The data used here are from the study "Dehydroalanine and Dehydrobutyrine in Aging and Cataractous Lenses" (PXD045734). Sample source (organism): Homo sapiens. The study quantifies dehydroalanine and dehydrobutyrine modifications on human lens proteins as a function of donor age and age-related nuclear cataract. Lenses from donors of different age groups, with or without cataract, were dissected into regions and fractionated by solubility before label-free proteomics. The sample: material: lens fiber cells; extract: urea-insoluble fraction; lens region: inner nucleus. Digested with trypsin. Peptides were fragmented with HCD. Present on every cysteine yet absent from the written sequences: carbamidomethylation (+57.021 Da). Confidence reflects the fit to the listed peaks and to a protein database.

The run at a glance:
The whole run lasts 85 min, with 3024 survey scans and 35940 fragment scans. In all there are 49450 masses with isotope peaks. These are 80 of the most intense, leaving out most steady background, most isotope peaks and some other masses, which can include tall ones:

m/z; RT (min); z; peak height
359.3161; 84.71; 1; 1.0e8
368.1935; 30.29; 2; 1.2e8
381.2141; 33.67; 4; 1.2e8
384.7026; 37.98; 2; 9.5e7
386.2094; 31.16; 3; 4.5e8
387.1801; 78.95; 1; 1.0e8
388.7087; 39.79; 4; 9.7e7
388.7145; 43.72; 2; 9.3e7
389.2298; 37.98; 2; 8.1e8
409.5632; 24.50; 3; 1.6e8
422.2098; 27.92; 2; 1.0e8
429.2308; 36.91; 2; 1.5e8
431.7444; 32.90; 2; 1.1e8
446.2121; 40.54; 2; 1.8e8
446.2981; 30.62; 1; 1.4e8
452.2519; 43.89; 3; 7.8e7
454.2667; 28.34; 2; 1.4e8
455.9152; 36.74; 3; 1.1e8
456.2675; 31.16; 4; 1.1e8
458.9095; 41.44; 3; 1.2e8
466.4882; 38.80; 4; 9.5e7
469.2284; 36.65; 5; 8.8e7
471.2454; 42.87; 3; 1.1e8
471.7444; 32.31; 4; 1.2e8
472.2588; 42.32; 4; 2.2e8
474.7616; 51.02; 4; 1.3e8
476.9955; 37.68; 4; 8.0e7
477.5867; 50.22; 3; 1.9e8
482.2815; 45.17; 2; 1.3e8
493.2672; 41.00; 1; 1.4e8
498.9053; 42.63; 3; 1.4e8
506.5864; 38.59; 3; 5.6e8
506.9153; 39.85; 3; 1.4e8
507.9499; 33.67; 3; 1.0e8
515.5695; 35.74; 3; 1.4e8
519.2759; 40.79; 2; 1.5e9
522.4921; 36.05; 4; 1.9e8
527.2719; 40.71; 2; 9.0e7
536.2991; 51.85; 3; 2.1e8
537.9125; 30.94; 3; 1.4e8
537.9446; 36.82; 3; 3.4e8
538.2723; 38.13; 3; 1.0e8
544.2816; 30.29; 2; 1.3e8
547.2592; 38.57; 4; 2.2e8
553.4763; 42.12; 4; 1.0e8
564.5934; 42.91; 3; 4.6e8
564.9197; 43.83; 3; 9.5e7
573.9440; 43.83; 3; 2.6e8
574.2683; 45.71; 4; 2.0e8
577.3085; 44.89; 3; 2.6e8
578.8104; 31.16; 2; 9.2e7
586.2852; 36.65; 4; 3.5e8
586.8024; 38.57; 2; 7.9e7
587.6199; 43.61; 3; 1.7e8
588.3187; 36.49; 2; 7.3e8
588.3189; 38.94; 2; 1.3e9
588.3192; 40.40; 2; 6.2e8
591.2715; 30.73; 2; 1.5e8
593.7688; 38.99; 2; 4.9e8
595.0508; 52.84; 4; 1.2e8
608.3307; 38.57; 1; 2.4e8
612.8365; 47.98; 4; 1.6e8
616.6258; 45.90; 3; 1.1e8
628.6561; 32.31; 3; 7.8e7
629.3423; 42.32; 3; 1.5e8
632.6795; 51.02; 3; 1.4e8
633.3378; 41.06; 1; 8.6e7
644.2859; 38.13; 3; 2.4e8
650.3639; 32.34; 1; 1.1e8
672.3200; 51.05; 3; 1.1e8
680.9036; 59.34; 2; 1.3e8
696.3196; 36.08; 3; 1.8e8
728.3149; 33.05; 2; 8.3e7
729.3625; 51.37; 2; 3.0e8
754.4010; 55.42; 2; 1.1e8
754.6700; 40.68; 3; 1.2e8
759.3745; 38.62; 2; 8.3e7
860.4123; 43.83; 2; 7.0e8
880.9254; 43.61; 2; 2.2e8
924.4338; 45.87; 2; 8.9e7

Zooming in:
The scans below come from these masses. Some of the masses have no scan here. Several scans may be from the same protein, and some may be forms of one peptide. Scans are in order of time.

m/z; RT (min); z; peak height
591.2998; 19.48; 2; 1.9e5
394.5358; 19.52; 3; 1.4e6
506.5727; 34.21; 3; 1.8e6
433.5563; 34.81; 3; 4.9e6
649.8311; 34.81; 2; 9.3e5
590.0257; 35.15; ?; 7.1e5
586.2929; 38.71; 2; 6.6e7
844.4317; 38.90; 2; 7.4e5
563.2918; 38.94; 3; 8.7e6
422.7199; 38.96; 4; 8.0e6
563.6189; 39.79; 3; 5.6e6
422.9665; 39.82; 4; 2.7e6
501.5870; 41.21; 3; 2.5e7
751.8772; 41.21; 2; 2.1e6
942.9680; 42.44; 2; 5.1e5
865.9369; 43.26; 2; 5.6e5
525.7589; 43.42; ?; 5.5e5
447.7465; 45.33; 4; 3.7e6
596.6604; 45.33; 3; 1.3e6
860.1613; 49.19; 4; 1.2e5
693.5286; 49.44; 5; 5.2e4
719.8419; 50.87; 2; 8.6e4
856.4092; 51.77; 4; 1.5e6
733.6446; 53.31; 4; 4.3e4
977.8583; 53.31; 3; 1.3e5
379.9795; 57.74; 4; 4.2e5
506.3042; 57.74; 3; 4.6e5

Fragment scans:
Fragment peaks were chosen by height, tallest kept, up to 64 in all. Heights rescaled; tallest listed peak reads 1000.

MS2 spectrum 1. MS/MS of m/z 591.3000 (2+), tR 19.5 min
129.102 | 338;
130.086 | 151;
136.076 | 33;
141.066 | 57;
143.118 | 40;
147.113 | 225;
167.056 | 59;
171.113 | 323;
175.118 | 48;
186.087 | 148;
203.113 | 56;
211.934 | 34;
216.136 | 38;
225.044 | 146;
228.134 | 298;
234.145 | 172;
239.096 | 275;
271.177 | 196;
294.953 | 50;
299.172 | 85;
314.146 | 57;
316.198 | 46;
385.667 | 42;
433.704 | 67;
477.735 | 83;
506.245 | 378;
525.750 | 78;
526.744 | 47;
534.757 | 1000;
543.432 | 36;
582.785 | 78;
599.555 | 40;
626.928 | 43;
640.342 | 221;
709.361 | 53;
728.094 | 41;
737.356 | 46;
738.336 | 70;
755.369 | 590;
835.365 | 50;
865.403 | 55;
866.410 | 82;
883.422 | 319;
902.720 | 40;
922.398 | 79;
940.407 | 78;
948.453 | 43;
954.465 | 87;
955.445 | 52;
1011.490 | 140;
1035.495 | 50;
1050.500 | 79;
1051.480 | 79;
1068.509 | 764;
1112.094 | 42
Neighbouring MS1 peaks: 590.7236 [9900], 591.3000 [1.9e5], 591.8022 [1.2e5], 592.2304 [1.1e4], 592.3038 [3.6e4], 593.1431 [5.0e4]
Annotated peaks: 534.757 -> y10^2 | 1068.509 -> y10 | 755.369 -> y6 | 506.245 -> y9^2 | 129.102 -> y1-18 | 171.113 -> b2 | 883.422 -> y7 | 228.134 -> b3 | 147.113 -> y1 | 640.342 -> y5 | 271.177 -> a4 | 234.145 -> y2 | 130.086 -> y1-17 | 186.087 -> int(GGA) | 1011.490 -> y9 | 954.465 -> y8 | 299.172 -> b4 | 477.735 -> y8^2 | 1051.480 -> y10-17 | 1050.500 -> y10-18 | 582.785 -> parent-17^2 | 525.750 -> y10-18^2 | 738.336 -> y6-17 | 433.704 -> y7-17^2 | 314.146 -> int(GGAQ) | 1035.495 -> b10 | 737.356 -> y6-18 | 948.453 -> b9 | 143.118 -> a2 | 216.136 -> y2-18 | 136.076 -> immonium Y
Peptide call: IGGAQN[Deamidated]RSYSK, 99%
Protein: Macrophage migration inhibitory factor (MIF, P14174)

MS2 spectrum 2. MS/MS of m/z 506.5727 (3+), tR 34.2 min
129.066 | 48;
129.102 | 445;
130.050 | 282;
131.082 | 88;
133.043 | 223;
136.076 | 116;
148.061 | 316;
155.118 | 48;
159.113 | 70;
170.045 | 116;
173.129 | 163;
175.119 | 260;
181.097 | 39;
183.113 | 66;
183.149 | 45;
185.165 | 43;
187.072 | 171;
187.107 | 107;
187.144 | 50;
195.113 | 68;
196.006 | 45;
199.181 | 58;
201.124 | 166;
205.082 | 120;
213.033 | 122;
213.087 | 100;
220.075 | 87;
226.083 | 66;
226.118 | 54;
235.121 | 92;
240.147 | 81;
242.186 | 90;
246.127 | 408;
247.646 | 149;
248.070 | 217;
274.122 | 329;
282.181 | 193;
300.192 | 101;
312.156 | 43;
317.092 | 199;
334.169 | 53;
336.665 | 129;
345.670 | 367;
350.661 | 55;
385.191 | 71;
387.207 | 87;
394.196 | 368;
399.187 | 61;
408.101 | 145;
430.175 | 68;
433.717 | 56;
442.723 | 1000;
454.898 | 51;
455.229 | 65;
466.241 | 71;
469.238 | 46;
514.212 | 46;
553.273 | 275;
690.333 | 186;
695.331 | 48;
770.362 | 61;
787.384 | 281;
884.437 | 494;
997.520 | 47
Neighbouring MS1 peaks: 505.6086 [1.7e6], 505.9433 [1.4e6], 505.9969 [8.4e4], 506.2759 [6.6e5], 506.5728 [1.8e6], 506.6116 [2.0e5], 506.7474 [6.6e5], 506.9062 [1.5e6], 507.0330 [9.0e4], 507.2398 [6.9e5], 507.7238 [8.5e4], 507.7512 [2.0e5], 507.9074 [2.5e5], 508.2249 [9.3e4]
Annotated peaks: 442.723 -> y8^2 | 884.437 -> y8 | 246.127 -> int(CL-28) | 394.196 -> y7^2 | 345.670 -> y6^2 | 274.122 -> int(CL) | 787.384 -> y7 | 553.273 -> y5 | 175.119 -> y1 | 133.043 -> immonium C(cam) | 248.070 -> b2 | 690.333 -> y6 | 408.101 -> b3 | 336.665 -> y6-18^2 | 136.076 -> immonium Y | 235.121 -> int(PH) | 387.207 -> int(CLI) | 220.075 -> a2 | 385.191 -> y7-18^2 | 466.241 -> y4 | 195.113 -> int(PP) | 770.362 -> y7-17 | 433.717 -> y8-18^2 | 129.066 -> int(GA) | 997.520 -> y9
Peptide call: SCCLIPPHSGAYR, 99%
Protein: Gamma-crystallin B (CRYGB, P07316)

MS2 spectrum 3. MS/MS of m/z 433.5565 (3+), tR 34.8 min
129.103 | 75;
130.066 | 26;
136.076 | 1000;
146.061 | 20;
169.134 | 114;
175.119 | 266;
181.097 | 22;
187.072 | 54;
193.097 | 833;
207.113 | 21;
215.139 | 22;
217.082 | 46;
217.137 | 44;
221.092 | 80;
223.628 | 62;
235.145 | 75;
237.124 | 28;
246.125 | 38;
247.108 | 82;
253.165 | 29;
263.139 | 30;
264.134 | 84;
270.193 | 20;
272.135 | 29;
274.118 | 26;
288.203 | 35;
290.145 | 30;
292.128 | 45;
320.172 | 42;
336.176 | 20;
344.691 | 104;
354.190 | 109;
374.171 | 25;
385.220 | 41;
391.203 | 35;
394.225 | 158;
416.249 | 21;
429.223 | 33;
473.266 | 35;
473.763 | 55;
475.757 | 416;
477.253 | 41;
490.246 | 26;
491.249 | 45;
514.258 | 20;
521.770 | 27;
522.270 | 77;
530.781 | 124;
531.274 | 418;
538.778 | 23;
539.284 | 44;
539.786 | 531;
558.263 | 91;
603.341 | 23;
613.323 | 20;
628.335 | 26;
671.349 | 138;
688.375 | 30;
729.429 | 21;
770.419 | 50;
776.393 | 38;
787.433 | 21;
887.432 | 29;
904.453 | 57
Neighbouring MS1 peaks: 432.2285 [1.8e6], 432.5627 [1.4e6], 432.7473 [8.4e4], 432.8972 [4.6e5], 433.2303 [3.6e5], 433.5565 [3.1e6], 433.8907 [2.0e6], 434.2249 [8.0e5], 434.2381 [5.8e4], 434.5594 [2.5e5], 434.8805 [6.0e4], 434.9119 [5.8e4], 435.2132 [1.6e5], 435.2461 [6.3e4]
Annotated peaks: 136.076 -> immonium Y | 193.097 -> a2 | 539.786 -> y8^2 | 531.274 -> y8-17^2 | 475.757 -> y7^2 | 175.119 -> y1 | 394.225 -> y6^2 | 671.349 -> y5-17 | 530.781 -> y8-18^2 | 344.691 -> y5^2 | 558.263 -> y4-17 | 264.134 -> int(YQ-28) | 221.092 -> b2 | 235.145 -> int(YV-28) | 223.628 -> y3^2 | 770.419 -> y6-17 | 292.128 -> int(YQ) | 385.220 -> y6-18^2 | 429.223 -> y3-17 | 688.375 -> y5 | 263.139 -> int(YV) | 290.145 -> y2 | 272.135 -> y2-18 | 336.176 -> y5-17^2
Peptide call: GYQYVLERDR, 99%
Protein: Beta-crystallin A2 (CRYBA2, P53672)

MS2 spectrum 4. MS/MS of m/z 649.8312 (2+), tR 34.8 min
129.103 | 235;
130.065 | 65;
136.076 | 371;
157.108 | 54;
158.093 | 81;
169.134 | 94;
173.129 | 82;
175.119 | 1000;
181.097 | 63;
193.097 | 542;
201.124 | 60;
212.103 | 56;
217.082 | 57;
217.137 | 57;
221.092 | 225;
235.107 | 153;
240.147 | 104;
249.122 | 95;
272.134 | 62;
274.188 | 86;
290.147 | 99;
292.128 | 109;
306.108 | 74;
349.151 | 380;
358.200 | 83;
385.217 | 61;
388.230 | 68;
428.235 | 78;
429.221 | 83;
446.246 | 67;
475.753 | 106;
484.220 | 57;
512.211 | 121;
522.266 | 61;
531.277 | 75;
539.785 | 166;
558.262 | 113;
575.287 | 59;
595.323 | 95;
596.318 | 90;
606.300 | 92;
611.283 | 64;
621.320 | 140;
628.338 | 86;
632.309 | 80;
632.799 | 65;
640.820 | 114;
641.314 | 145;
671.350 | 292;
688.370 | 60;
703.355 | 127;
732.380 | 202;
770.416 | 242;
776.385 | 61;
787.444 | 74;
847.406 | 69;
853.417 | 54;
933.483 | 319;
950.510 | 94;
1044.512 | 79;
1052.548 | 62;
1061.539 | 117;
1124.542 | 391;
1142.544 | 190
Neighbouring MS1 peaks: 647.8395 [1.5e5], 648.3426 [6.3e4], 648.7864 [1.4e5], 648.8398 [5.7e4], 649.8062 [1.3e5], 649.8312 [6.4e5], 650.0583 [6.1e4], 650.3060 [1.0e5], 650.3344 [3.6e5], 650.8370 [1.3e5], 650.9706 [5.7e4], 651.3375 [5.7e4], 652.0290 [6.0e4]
Same neutral mass as scan 3, at another charge and at about the same time. The peaks in common include scan 3's b2, y1, y2, y5, y7^2 and y8^2.
Annotated peaks: 175.119 -> y1 | 193.097 -> a2 | 1124.542 -> b9 | 349.151 -> b3 | 136.076 -> immonium Y | 933.483 -> y7-17 | 671.350 -> y5-17 | 770.416 -> y6-17 | 221.092 -> b2 | 539.785 -> y8^2 | 641.314 -> parent-17^2 | 621.320 -> y9^2 | 512.211 -> b4 | 1061.539 -> y8-17 | 640.820 -> parent-18^2 | 558.262 -> y4-17 | 292.128 -> int(YQ) | 475.753 -> y7^2 | 290.147 -> y2 | 950.510 -> y7 | 429.221 -> y3-17 | 158.093 -> y1-17 | 428.235 -> y3-18 | 531.277 -> y8-17^2 | 787.444 -> y6 | 446.246 -> y3 | 611.283 -> b5 | 272.134 -> y2-18 | 385.217 -> y6-18^2 | 688.370 -> y5 | 575.287 -> y4 | 484.220 -> a4 | 157.108 -> y1-18 | 853.417 -> b7
Peptide call: GYQYVLERDR, 99%
Protein: Beta-crystallin A2 (CRYBA2, P53672)

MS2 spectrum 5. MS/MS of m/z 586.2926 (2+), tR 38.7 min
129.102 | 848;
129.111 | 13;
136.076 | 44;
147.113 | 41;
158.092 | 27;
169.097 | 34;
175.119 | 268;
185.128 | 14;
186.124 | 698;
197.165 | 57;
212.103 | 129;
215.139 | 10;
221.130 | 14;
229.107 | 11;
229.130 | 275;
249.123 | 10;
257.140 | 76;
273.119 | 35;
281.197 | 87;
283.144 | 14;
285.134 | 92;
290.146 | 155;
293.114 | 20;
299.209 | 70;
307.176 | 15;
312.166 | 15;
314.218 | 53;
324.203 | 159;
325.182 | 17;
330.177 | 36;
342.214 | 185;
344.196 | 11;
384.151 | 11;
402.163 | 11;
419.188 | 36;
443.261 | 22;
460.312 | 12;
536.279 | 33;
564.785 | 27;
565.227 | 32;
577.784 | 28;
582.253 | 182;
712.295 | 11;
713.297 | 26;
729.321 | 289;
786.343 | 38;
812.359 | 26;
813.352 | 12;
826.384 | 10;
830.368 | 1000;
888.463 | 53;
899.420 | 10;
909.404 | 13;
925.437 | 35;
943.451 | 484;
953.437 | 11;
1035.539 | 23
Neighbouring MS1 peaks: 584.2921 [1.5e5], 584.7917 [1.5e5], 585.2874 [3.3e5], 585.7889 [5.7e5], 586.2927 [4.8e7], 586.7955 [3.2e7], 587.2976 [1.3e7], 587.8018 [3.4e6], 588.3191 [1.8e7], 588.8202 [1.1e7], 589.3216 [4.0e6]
Annotated peaks: 830.368 -> y6 | 943.451 -> y7 | 729.321 -> y5 | 229.130 -> b2 | 175.119 -> y1 | 342.214 -> b3 | 582.253 -> y4 | 324.203 -> b3-18 | 290.146 -> y2 | 212.103 -> b2-17 | 314.218 -> a3 | 136.076 -> immonium Y | 419.188 -> y3 | 925.437 -> y7-18 | 273.119 -> y2-17 | 536.279 -> y8^2 | 565.227 -> y4-17 | 158.092 -> y1-17 | 812.359 -> y6-18 | 443.261 -> b4 | 293.114 -> int(YE) | 221.130 -> int(TF-28) | 712.295 -> y5-17 | 402.163 -> y3-17 | 215.139 -> int(IT) | 249.123 -> int(TF)
Peptide call: [Carbamyl]-GKITFYEDR, 75%; or GK[Carbamyl]ITFYEDR, 15%; or something unlisted, 10%
Localization is not certain.
Protein: Gamma-crystallin C (CRYGC, P07315) (or a close relative)

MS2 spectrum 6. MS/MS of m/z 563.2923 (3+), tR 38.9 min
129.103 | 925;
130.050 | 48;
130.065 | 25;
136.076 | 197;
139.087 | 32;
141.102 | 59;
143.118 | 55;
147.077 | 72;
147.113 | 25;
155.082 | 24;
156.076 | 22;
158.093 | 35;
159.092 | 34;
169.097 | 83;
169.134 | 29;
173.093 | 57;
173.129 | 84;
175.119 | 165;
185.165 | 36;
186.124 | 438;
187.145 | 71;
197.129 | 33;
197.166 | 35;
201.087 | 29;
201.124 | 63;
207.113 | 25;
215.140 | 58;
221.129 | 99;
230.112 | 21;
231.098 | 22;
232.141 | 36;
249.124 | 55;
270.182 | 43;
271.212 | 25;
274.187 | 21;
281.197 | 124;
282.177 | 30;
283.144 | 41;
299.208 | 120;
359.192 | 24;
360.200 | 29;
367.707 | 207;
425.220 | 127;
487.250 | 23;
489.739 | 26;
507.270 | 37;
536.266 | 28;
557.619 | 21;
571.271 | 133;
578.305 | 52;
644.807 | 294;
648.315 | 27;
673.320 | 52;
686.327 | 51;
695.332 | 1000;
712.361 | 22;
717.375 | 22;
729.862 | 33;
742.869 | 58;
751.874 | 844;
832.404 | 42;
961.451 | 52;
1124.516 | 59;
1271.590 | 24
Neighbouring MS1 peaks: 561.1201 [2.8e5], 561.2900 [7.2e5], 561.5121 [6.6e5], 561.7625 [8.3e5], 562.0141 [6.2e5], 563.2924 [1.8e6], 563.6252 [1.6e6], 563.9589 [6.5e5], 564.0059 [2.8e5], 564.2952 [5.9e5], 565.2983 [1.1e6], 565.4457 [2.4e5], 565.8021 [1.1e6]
Annotated peaks: 695.332 -> y11^2 | 751.874 -> y12^2 | 186.124 -> b2 | 644.807 -> y10^2 | 367.707 -> y6^2 | 136.076 -> immonium Y | 175.119 -> y1 | 571.271 -> y9^2 | 425.220 -> y7^2 | 281.197 -> b3-18 | 299.208 -> b3 | 221.129 -> int(TF-28) | 169.097 -> b2-17 | 187.145 -> int(IT-28) | 1124.516 -> y9-17 | 141.102 -> b3-18^2 | 742.869 -> y12-18^2 | 215.140 -> int(IT) | 249.124 -> int(TF) | 961.451 -> y8-17 | 578.305 -> y5 | 686.327 -> y11-18^2 | 832.404 -> y7-17 | 507.270 -> y4 | 232.141 -> y2 | 158.093 -> y1-17 | 197.129 -> int(IT-18) | 360.200 -> y3 | 489.739 -> y8^2 | 271.212 -> a3 | 359.192 -> y6-17^2 | 1271.590 -> y10-17 | 717.375 -> y6-17 | 557.619 -> parent-17^3
Peptide call: GKITFYEDRAFQGR, 99%
Protein: Gamma-crystallin C (CRYGC, P07315) (or a close relative)

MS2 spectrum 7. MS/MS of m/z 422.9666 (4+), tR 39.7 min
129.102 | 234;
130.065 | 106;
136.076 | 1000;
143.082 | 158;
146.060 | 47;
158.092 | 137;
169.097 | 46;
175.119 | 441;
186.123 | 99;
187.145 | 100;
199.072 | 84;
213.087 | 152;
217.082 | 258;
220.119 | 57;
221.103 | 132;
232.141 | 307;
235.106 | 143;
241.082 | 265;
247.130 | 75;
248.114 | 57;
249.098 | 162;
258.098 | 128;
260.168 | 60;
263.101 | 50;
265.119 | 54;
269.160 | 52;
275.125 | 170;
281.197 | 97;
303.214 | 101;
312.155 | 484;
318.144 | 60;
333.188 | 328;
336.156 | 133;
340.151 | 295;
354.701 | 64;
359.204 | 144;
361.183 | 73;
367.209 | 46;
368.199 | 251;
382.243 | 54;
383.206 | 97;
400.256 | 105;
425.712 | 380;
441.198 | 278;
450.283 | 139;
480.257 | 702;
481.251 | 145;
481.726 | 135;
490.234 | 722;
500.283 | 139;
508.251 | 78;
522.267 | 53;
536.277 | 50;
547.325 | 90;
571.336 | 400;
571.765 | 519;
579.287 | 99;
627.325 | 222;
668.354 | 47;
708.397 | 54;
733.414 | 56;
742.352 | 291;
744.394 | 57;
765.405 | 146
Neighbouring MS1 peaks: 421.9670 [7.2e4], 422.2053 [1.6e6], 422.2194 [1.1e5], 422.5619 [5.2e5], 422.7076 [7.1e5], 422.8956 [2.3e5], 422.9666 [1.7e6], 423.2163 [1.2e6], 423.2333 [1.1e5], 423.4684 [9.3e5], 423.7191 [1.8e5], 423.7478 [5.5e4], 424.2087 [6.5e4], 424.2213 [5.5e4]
Compared with scan 6, the neutral mass is about 0.98 Da heavier. Shared peaks include that scan's b2, y1 and y2. Shifted by that mass, divided by the ion's charge: that scan's y3 to 361.183, y4 to 508.251, y5 to 579.287, y6^2 to 368.199, y7^2 to 425.712.
Annotated peaks: 136.076 -> immonium Y | 490.234 -> y8^2 | 571.765 -> y9^2 | 175.119 -> y1 | 425.712 -> y7^2 | 232.141 -> y2 | 368.199 -> y6^2 | 158.092 -> y1-17 | 400.256 -> b4 | 186.123 -> b2 | 579.287 -> y5 | 281.197 -> b3-18 | 547.325 -> b5 | 508.251 -> y4 | 361.183 -> y3 | 382.243 -> b4-18 | 169.097 -> b2-17
Peptide call: GKITFYEDRAFQ[Deamidated]GR, 99%
Protein: Gamma-crystallin C (CRYGC, P07315) (or a close relative)

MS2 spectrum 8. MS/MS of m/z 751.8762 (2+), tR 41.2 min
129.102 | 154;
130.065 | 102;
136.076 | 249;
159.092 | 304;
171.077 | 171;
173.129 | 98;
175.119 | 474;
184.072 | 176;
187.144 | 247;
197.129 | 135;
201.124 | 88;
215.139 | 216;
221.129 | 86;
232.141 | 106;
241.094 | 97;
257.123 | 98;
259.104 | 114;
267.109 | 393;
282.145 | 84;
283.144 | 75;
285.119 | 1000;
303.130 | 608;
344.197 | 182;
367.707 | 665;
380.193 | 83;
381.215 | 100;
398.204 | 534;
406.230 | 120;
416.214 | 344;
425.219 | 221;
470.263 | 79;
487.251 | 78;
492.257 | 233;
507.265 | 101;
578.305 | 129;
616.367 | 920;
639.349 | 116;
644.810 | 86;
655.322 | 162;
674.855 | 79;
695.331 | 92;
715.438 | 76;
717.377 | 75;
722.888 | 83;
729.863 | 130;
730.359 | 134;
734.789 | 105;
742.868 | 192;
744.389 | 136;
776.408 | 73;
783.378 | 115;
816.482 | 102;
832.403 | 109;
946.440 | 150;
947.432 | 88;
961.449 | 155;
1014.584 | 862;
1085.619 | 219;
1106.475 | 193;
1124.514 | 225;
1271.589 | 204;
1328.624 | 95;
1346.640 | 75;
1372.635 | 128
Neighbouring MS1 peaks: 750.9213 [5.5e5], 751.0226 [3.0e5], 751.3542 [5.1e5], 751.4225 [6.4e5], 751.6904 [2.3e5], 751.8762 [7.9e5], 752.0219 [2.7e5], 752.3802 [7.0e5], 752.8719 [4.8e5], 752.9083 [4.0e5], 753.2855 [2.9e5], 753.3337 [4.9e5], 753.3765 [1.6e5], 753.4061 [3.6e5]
Against scan 6, this peptide measures about 185.12 Da lighter. Recurring here: that scan's y1, y2, y4, y5, y6^2, y7^2, y10^2 and y11^2.
Annotated peaks: 367.707 -> y6^2 | 175.119 -> y1 | 416.214 -> y7-18^2 | 136.076 -> immonium Y | 187.144 -> a2 | 1124.514 -> y9-17 | 425.219 -> y7^2 | 215.139 -> b2 | 742.868 -> parent-18^2 | 344.197 -> b3-18 | 961.449 -> y8-17 | 197.129 -> b2-18 | 578.305 -> y5 | 1372.635 -> y11-17 | 832.403 -> y7-17 | 232.141 -> y2 | 507.265 -> y4 | 1328.624 -> b11 | 695.331 -> y11^2 | 644.810 -> y10^2 | 717.377 -> y6-17
Peptide call: ITFYEDRAFQGR, 99%
Protein: Gamma-crystallin C (CRYGC, P07315) (or a close relative)

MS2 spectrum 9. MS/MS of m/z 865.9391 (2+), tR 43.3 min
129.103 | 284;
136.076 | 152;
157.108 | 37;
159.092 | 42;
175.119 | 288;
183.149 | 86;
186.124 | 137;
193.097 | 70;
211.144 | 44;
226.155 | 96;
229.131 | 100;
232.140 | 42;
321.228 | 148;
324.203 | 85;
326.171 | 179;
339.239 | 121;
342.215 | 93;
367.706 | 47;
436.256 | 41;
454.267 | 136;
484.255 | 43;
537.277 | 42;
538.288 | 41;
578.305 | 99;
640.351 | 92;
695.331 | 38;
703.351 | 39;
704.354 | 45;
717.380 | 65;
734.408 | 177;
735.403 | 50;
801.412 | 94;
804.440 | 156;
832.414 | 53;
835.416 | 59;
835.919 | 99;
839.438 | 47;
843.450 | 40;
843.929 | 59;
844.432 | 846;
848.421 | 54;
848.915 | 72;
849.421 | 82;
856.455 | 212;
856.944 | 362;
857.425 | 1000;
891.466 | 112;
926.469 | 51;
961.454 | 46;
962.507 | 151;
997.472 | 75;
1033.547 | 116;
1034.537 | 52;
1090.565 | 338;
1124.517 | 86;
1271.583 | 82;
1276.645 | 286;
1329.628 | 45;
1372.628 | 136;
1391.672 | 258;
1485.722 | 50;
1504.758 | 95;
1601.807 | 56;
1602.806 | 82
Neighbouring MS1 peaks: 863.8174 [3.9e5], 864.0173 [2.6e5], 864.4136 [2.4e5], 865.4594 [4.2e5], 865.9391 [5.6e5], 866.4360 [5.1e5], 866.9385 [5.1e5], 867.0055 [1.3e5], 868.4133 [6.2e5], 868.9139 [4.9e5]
Compared with scan 6, this peptide measures about 43.01 Da heavier. The peaks in common include that scan's y1, y2, y5 and y11^2. Moved by the same mass: that scan's b2 to 229.131, b3 to 342.215.
Annotated peaks: 857.425 -> parent-17^2 | 175.119 -> y1 | 734.408 -> y6 | 136.076 -> immonium Y | 1372.628 -> y11-17 | 229.131 -> b2 | 578.305 -> y5 | 342.215 -> b3 | 1124.517 -> y9-17 | 324.203 -> b3-18 | 849.421 -> y7 | 1271.583 -> y10-17 | 997.472 -> b8 | 717.380 -> y6-17 | 832.414 -> y7-17 | 1485.722 -> y12-17 | 961.454 -> y8-17 | 232.140 -> y2 | 695.331 -> y11^2 | 157.108 -> y1-18
Peptide call: [Carbamyl]-GKITFYEDRAFQGR, 65%; or GK[Carbamyl]ITFYEDRAFQGR, 20%; or something unlisted, 15%
Localization is not certain.
Protein: Gamma-crystallin C (CRYGC, P07315) (or a close relative)

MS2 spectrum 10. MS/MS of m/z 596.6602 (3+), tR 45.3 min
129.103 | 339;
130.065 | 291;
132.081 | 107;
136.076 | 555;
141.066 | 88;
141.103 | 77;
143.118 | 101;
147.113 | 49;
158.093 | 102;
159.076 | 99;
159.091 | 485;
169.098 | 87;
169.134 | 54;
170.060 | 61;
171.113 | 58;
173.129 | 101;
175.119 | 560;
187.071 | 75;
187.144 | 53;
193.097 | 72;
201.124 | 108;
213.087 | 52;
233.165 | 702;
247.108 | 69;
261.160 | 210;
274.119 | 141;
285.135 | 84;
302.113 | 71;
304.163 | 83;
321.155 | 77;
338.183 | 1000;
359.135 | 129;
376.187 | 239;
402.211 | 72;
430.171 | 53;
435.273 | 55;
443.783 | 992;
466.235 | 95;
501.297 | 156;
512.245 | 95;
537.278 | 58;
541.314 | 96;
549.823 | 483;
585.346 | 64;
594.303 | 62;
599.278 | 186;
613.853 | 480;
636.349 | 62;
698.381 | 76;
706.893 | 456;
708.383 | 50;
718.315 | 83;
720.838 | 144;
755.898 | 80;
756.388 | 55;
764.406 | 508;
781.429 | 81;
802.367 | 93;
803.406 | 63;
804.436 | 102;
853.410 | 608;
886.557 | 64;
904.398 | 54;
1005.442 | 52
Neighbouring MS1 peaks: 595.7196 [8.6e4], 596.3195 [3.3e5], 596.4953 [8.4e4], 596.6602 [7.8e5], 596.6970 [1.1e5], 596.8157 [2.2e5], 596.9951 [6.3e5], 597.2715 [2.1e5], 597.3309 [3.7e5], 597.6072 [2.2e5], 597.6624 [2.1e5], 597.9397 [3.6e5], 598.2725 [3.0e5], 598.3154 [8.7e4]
Annotated peaks: 443.783 -> y8^2 | 233.165 -> a2 | 175.119 -> y1 | 764.406 -> y14^2 | 159.091 -> immonium W | 549.823 -> y10^2 | 613.853 -> y12^2 | 706.893 -> y13^2 | 376.187 -> b3 | 261.160 -> b2 | 501.297 -> y9^2 | 274.119 -> int(DW-28) | 359.135 -> int(DWG) | 201.124 -> int(SL) | 158.093 -> y1-17 | 173.129 -> int(SL-28) | 159.076 -> int(N[Deamidated]A-28) | 541.314 -> y10-17^2 | 169.098 -> int(AP) | 755.898 -> y14-17^2 | 141.103 -> int(AP-28) | 698.381 -> y13-17^2 | 187.071 -> int(N[Deamidated]A) | 302.113 -> int(DW) | 585.346 -> y11^2 | 886.557 -> y8 | 435.273 -> y8-17^2 | 430.171 -> int(DWGA) | 213.087 -> int(PN[Deamidated])
Peptide call: FLDWGAPN[Deamidated]AKVGSLRR, 99%
Protein: Gamma-crystallin B (CRYGB, P07316)

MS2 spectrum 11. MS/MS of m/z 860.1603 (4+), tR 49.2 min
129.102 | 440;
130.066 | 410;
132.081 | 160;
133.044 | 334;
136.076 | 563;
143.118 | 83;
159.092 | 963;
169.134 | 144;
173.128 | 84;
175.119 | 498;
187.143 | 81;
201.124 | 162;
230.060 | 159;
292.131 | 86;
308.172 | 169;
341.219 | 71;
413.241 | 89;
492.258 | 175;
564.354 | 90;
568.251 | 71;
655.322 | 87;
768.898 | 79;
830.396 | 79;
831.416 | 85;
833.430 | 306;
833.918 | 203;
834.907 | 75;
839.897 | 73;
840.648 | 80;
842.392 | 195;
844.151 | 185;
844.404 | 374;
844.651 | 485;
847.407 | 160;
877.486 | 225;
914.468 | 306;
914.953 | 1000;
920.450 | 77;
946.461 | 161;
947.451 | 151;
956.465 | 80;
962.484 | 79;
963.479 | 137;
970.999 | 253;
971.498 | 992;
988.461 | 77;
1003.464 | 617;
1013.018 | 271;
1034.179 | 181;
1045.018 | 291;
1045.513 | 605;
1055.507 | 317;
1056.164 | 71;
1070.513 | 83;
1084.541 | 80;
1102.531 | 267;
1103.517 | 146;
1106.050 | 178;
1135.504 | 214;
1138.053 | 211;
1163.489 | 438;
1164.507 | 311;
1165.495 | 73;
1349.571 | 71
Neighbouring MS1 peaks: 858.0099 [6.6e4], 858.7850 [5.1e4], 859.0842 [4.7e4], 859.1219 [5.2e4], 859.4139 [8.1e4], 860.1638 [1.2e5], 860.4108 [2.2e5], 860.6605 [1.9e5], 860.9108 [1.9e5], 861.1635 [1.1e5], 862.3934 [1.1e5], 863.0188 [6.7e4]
Annotated peaks: 914.953 -> y14^2 | 971.498 -> y15^2 | 159.092 -> immonium W | 1003.464 -> b9 | 1045.513 -> y16^2+i | 136.076 -> immonium Y | 175.119 -> y1 | 844.651 -> parent-64^4+2i | 1163.489 -> b10 | 844.404 -> parent-64^4+i | 133.044 -> a1 | 833.430 -> y13^2 | 1045.018 -> y16^2 | 1013.018 -> y16-64^2 | 877.486 -> y7 | 1135.504 -> b18^2 | 1138.053 -> y17^2 | 842.392 -> b7-17 | 844.151 -> parent-64^4 | 1106.050 -> y17-64^2 | 201.124 -> int(SI) | 564.354 -> y4 | 292.131 -> int(YQ) | 173.128 -> int(SI-28) | 768.898 -> y12^2 | 962.484 -> y15-18^2 | 988.461 -> y23^3 | 1349.571 -> b11
Peptide call: CNSIRVESGCWM[Oxidation]LYERPN[Deamidated]YQGQQYLLR, 75%; or CNSIRVESGCWM[Oxidation]LYERPNYQ[Deamidated]GQQYLLR, 10%; or something unlisted, 15%
Localization is not certain.
Protein: Gamma-crystallin C (CRYGC, P07315)

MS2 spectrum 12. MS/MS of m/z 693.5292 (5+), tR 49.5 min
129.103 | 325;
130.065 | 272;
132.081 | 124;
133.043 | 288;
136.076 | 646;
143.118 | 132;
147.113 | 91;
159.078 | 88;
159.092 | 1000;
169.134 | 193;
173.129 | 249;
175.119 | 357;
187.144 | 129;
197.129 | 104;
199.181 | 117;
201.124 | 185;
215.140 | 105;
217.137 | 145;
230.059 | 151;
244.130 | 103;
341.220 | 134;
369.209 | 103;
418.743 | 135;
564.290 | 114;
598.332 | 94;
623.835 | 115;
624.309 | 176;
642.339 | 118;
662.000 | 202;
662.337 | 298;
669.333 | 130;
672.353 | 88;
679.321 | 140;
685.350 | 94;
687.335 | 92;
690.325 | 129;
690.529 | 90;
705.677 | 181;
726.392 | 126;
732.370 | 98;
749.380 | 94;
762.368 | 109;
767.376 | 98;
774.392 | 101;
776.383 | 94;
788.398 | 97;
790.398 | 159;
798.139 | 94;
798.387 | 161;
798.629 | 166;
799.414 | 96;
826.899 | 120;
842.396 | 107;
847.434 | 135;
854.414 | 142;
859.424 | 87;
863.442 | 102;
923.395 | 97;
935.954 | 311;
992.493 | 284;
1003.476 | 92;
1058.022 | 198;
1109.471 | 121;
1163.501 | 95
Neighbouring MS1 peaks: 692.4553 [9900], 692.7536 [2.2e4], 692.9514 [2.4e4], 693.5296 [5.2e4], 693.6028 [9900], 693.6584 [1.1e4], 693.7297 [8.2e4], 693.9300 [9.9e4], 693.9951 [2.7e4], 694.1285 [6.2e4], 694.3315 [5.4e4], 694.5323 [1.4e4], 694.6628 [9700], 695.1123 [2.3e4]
Annotated peaks: 159.092 -> immonium W | 136.076 -> immonium Y | 175.119 -> y1 | 935.954 -> y14^2 | 662.337 -> y15^3+i | 133.043 -> a1 | 992.493 -> y15^2 | 173.129 -> int(SI-28) | 662.000 -> y15^3 | 1058.022 -> y16^2 | 201.124 -> int(SI) | 705.677 -> y16^3 | 624.309 -> y14^3 | 854.414 -> y13^2 | 726.392 -> y5 | 842.396 -> b7-17 | 863.442 -> y6 | 1163.501 -> b10 | 598.332 -> y4 | 1003.476 -> b9 | 859.424 -> b7
Peptide call: CNSIRVESGCWMIYERPNYQGHQYFLR, 90%
Protein: Gamma-crystallin B (CRYGB, P07316)

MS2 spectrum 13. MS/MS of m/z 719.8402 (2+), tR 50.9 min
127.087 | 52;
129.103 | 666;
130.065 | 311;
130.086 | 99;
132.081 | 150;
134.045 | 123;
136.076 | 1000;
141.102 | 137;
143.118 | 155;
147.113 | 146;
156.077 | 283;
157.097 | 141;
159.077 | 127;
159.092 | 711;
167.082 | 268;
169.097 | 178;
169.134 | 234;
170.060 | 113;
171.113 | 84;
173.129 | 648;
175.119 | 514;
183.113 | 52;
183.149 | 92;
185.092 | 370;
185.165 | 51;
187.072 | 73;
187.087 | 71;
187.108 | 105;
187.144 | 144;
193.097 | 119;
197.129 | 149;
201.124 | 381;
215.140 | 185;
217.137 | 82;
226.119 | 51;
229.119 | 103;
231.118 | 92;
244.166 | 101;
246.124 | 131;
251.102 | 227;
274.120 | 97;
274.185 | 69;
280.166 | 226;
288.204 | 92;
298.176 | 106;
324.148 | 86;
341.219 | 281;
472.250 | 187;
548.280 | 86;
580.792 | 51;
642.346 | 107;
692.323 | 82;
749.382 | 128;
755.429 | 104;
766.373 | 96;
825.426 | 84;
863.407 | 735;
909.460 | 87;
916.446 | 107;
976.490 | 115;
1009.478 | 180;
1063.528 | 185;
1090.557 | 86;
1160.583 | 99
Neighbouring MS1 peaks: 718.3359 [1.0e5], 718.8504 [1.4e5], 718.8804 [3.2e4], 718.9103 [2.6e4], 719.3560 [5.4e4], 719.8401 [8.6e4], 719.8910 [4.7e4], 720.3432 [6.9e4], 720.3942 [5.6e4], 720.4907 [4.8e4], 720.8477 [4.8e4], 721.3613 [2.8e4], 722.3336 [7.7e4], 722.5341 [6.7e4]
Annotated peaks: 136.076 -> immonium Y | 863.407 -> y8 | 159.092 -> immonium W | 129.103 -> y1-18 | 251.102 -> a2 | 280.166 -> int(PSL-18) | 1063.528 -> y10 | 147.113 -> y1 | 976.490 -> y9 | 298.176 -> int(PSL) | 130.086 -> y1-17 | 1160.583 -> y11 | 548.280 -> y5 | 580.792 -> y11^2
Peptide call: DYPSLPSMGWASK, 99%
Protein: Beta-crystallin A2 (CRYBA2, P53672)

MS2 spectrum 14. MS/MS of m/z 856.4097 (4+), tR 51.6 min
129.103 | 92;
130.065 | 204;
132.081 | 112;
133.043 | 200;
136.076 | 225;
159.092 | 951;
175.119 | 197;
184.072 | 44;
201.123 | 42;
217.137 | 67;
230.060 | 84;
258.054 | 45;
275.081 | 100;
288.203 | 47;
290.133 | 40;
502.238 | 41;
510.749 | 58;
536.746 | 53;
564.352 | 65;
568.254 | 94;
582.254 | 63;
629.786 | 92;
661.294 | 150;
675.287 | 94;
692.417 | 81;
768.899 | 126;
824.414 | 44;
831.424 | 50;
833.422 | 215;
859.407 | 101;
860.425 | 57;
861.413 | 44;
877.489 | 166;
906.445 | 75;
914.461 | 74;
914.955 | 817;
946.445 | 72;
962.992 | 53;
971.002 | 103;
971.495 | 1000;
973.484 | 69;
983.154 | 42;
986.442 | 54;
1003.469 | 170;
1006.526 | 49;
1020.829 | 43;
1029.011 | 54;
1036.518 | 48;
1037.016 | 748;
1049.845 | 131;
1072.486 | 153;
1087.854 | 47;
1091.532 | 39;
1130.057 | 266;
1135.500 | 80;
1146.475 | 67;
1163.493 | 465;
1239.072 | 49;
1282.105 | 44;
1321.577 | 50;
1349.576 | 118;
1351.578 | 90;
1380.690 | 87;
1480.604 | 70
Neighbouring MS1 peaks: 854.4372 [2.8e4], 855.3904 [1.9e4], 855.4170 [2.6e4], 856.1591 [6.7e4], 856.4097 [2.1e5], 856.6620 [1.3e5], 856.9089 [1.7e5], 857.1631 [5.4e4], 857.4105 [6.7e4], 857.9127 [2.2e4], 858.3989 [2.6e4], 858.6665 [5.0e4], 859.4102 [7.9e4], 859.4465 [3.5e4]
Annotated peaks: 971.495 -> y15^2 | 159.092 -> immonium W | 914.955 -> y14^2 | 1037.016 -> y16^2 | 1163.493 -> b10 | 1130.057 -> y17^2 | 136.076 -> immonium Y | 833.422 -> y13^2 | 133.043 -> a1 | 175.119 -> y1 | 1003.469 -> b9 | 877.489 -> y7 | 1049.845 -> y25^3 | 768.899 -> y12^2 | 1349.576 -> b11 | 859.407 -> b7 | 275.081 -> b2 | 675.287 -> b11^2 | 1380.690 -> y11 | 692.417 -> y5 | 1135.500 -> a10 | 906.445 -> y14-17^2 | 946.445 -> b8 | 1480.604 -> b12 | 1146.475 -> b10-17 | 564.352 -> y4 | 582.254 -> b10^2 | 986.442 -> b9-17 | 962.992 -> y15-17^2 | 1321.577 -> a11 | 1006.526 -> y8 | 288.203 -> y2 | 1087.854 -> y26^3 | 258.054 -> b2-17 | 1282.105 -> y20^2 | 824.414 -> y13-18^2 | 1020.829 -> y24^3 | 201.123 -> int(SI) | 502.238 -> b9^2
Peptide call: CNSIRVESGCWMLYERPNYQ[Deamidated]GQQYLLR picked at isotope +1, 60%; or CNSIRVESGCWMLYERPN[Deamidated]YQGQQYLLR picked at isotope +1, 30%
Protein: Gamma-crystallin C (CRYGC, P07315)

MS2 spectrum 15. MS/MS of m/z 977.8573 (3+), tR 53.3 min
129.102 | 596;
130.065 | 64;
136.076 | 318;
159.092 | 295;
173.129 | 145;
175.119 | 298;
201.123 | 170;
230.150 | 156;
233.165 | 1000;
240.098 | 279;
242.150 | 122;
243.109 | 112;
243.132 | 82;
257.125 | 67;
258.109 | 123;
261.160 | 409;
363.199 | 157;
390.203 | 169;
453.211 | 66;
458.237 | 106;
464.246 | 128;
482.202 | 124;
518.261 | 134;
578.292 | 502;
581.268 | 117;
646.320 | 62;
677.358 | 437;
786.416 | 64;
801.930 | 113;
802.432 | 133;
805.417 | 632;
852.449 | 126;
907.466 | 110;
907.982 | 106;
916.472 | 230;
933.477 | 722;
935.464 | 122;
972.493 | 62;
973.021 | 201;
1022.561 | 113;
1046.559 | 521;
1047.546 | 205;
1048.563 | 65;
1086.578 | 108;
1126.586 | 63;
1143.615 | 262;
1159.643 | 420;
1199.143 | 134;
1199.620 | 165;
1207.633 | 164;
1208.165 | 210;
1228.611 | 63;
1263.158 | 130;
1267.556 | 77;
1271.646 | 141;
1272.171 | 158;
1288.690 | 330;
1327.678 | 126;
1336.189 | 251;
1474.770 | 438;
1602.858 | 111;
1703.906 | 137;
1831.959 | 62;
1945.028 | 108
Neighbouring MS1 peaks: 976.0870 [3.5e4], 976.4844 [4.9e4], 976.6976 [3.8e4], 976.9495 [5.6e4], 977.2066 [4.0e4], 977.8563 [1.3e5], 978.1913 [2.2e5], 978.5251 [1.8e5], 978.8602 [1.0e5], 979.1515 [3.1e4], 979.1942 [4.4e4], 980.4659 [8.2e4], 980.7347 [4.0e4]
Annotated peaks: 233.165 -> a2 | 1046.559 -> y9 | 1474.770 -> y12 | 1159.643 -> y10 | 261.160 -> b2 | 1288.690 -> y11 | 175.119 -> y1 | 159.092 -> immonium W | 240.098 -> int(EQ-18) | 1143.615 -> y19^2 | 1336.189 -> y22^2 | 916.472 -> y15^2 | 973.021 -> y16^2 | 390.203 -> b3 | 1207.633 -> y20^2 | 230.150 -> int(TK) | 1271.646 -> y21^2 | 1703.906 -> y14 | 1199.143 -> y20-17^2 | 518.261 -> b4 | 802.432 -> y13^2+i | 1263.158 -> y21-17^2 | 852.449 -> y14^2 | 1327.678 -> y22-17^2 | 258.109 -> int(EQ) | 242.150 -> int(LQ) | 801.930 -> y13^2 | 1022.561 -> y17^2 | 243.109 -> int(QN) | 1602.858 -> y13 | 907.466 -> y15-18^2 | 1086.578 -> y18^2 | 1945.028 -> y16 | 907.982 -> y15-17^2 | 243.132 -> int(LE) | 257.125 -> int(QQ) | 1228.611 -> b10 | 1831.959 -> y15 | 646.320 -> b5
Peptide call: FLEQQNQVLQTKWELLQQMNVGTR, 90%
Protein: Keratin, type II cytoskeletal 2 epidermal (KRT2, P35908) (or a close relative), a common contaminant

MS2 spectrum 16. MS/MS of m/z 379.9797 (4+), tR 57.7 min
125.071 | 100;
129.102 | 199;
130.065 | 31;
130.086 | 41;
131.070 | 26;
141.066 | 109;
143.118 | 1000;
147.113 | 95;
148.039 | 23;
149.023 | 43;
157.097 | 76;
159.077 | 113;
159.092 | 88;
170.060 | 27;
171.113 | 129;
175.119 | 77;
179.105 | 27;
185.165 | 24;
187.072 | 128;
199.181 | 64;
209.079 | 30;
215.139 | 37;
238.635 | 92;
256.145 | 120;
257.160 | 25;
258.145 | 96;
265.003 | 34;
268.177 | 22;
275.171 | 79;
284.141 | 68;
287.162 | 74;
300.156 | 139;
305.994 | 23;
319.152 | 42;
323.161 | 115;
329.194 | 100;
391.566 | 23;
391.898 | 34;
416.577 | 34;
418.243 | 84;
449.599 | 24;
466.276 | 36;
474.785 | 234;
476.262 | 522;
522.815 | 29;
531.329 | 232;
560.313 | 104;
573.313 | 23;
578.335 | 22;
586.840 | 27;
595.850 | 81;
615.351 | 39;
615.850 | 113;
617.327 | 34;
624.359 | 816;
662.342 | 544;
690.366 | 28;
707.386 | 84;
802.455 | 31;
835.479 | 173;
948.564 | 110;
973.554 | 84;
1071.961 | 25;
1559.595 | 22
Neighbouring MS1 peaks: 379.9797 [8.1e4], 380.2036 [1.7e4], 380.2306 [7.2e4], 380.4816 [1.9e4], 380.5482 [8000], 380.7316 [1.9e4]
Annotated peaks: 143.118 -> a2 | 624.359 -> y10^2 | 474.785 -> y7^2 | 531.329 -> y8^2 | 129.102 -> y1-18 | 835.479 -> y6 | 300.156 -> int(GEI) | 171.113 -> b2 | 187.072 -> int(GE) | 615.850 -> y10-17^2 | 159.077 -> int(GE-28) | 948.564 -> y7 | 258.145 -> y2-17 | 147.113 -> y1 | 418.243 -> y6^2 | 707.386 -> y5 | 595.850 -> y9^2 | 275.171 -> y2 | 157.097 -> int(VG) | 130.086 -> y1-17 | 615.351 -> y10-18^2 | 466.276 -> y7-17^2 | 416.577 -> y10^3 | 522.815 -> y8-17^2 | 586.840 -> y9-18^2 | 257.160 -> y2-18 | 449.599 -> y11^3
Peptide call: GLVGEIIKRFEQK, 99%
Protein: Nucleoside diphosphate kinase A (NME1, P15531) (or a close relative)

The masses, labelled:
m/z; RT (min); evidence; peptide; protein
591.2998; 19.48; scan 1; IGGAQN[Deamidated]RSYSK; MIF
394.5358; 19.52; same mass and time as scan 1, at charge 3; IGGAQN[Deamidated]RSYSK; MIF
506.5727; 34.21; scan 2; SCCLIPPHSGAYR; CRYGB
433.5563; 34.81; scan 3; GYQYVLERDR; CRYBA2
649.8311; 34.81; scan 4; GYQYVLERDR; CRYBA2
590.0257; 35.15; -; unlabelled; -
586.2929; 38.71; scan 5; [Carbamyl]-GKITFYEDR (site uncertain); CRYGC (or a close relative)
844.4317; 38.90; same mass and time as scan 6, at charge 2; GKITFYEDRAFQGR; CRYGC (or a close relative)
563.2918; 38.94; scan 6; GKITFYEDRAFQGR; CRYGC (or a close relative)
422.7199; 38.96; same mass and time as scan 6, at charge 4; GKITFYEDRAFQGR; CRYGC (or a close relative)
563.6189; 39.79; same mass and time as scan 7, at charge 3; GKITFYEDRAFQ[Deamidated]GR; CRYGC (or a close relative)
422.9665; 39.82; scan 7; GKITFYEDRAFQ[Deamidated]GR; CRYGC (or a close relative)
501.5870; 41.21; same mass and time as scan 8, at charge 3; ITFYEDRAFQGR; CRYGC (or a close relative)
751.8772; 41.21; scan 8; ITFYEDRAFQGR; CRYGC (or a close relative)
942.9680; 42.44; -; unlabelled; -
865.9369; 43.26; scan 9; [Carbamyl]-GKITFYEDRAFQGR (site uncertain); CRYGC (or a close relative)
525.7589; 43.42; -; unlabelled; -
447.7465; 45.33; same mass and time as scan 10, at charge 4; FLDWGAPN[Deamidated]AKVGSLRR; CRYGB
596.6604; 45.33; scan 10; FLDWGAPN[Deamidated]AKVGSLRR; CRYGB
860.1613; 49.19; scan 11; CNSIRVESGCWM[Oxidation]LYERPN[Deamidated]YQGQQYLLR (site uncertain); CRYGC
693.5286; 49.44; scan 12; CNSIRVESGCWMIYERPNYQGHQYFLR; CRYGB
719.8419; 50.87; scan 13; DYPSLPSMGWASK; CRYBA2
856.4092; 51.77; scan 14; CNSIRVESGCWMLYERPNYQ[Deamidated]GQQYLLR picked at isotope +1 (uncertain); CRYGC
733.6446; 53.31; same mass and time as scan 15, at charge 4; FLEQQNQVLQTKWELLQQMNVGTR; KRT2 (or a close relative), a contaminant
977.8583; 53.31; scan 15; FLEQQNQVLQTKWELLQQMNVGTR; KRT2 (or a close relative), a contaminant
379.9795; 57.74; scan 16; GLVGEIIKRFEQK; NME1 (or a close relative)
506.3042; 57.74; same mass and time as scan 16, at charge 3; GLVGEIIKRFEQK; NME1 (or a close relative)

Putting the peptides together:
- Scans 2, 10 and 12: 3 peptides of Gamma-crystallin B (CRYGB, P07316). These scans cover residues 33-59, 78-90 and 155-170 of its 175 residues.
- Scans 3, 4 and 13: 2 peptides of Beta-crystallin A2 (CRYBA2, P53672). These scans cover residues 126-138 and 160-169 of its 197 residues.
- Scans 5, 6, 7, 8, 9, 11 and 14: 4 peptides of Gamma-crystallin C (CRYGC, P07315). These scans cover residues 2-15 and 33-59 of its 174 residues. 3 of the peptides could also come from a close relative.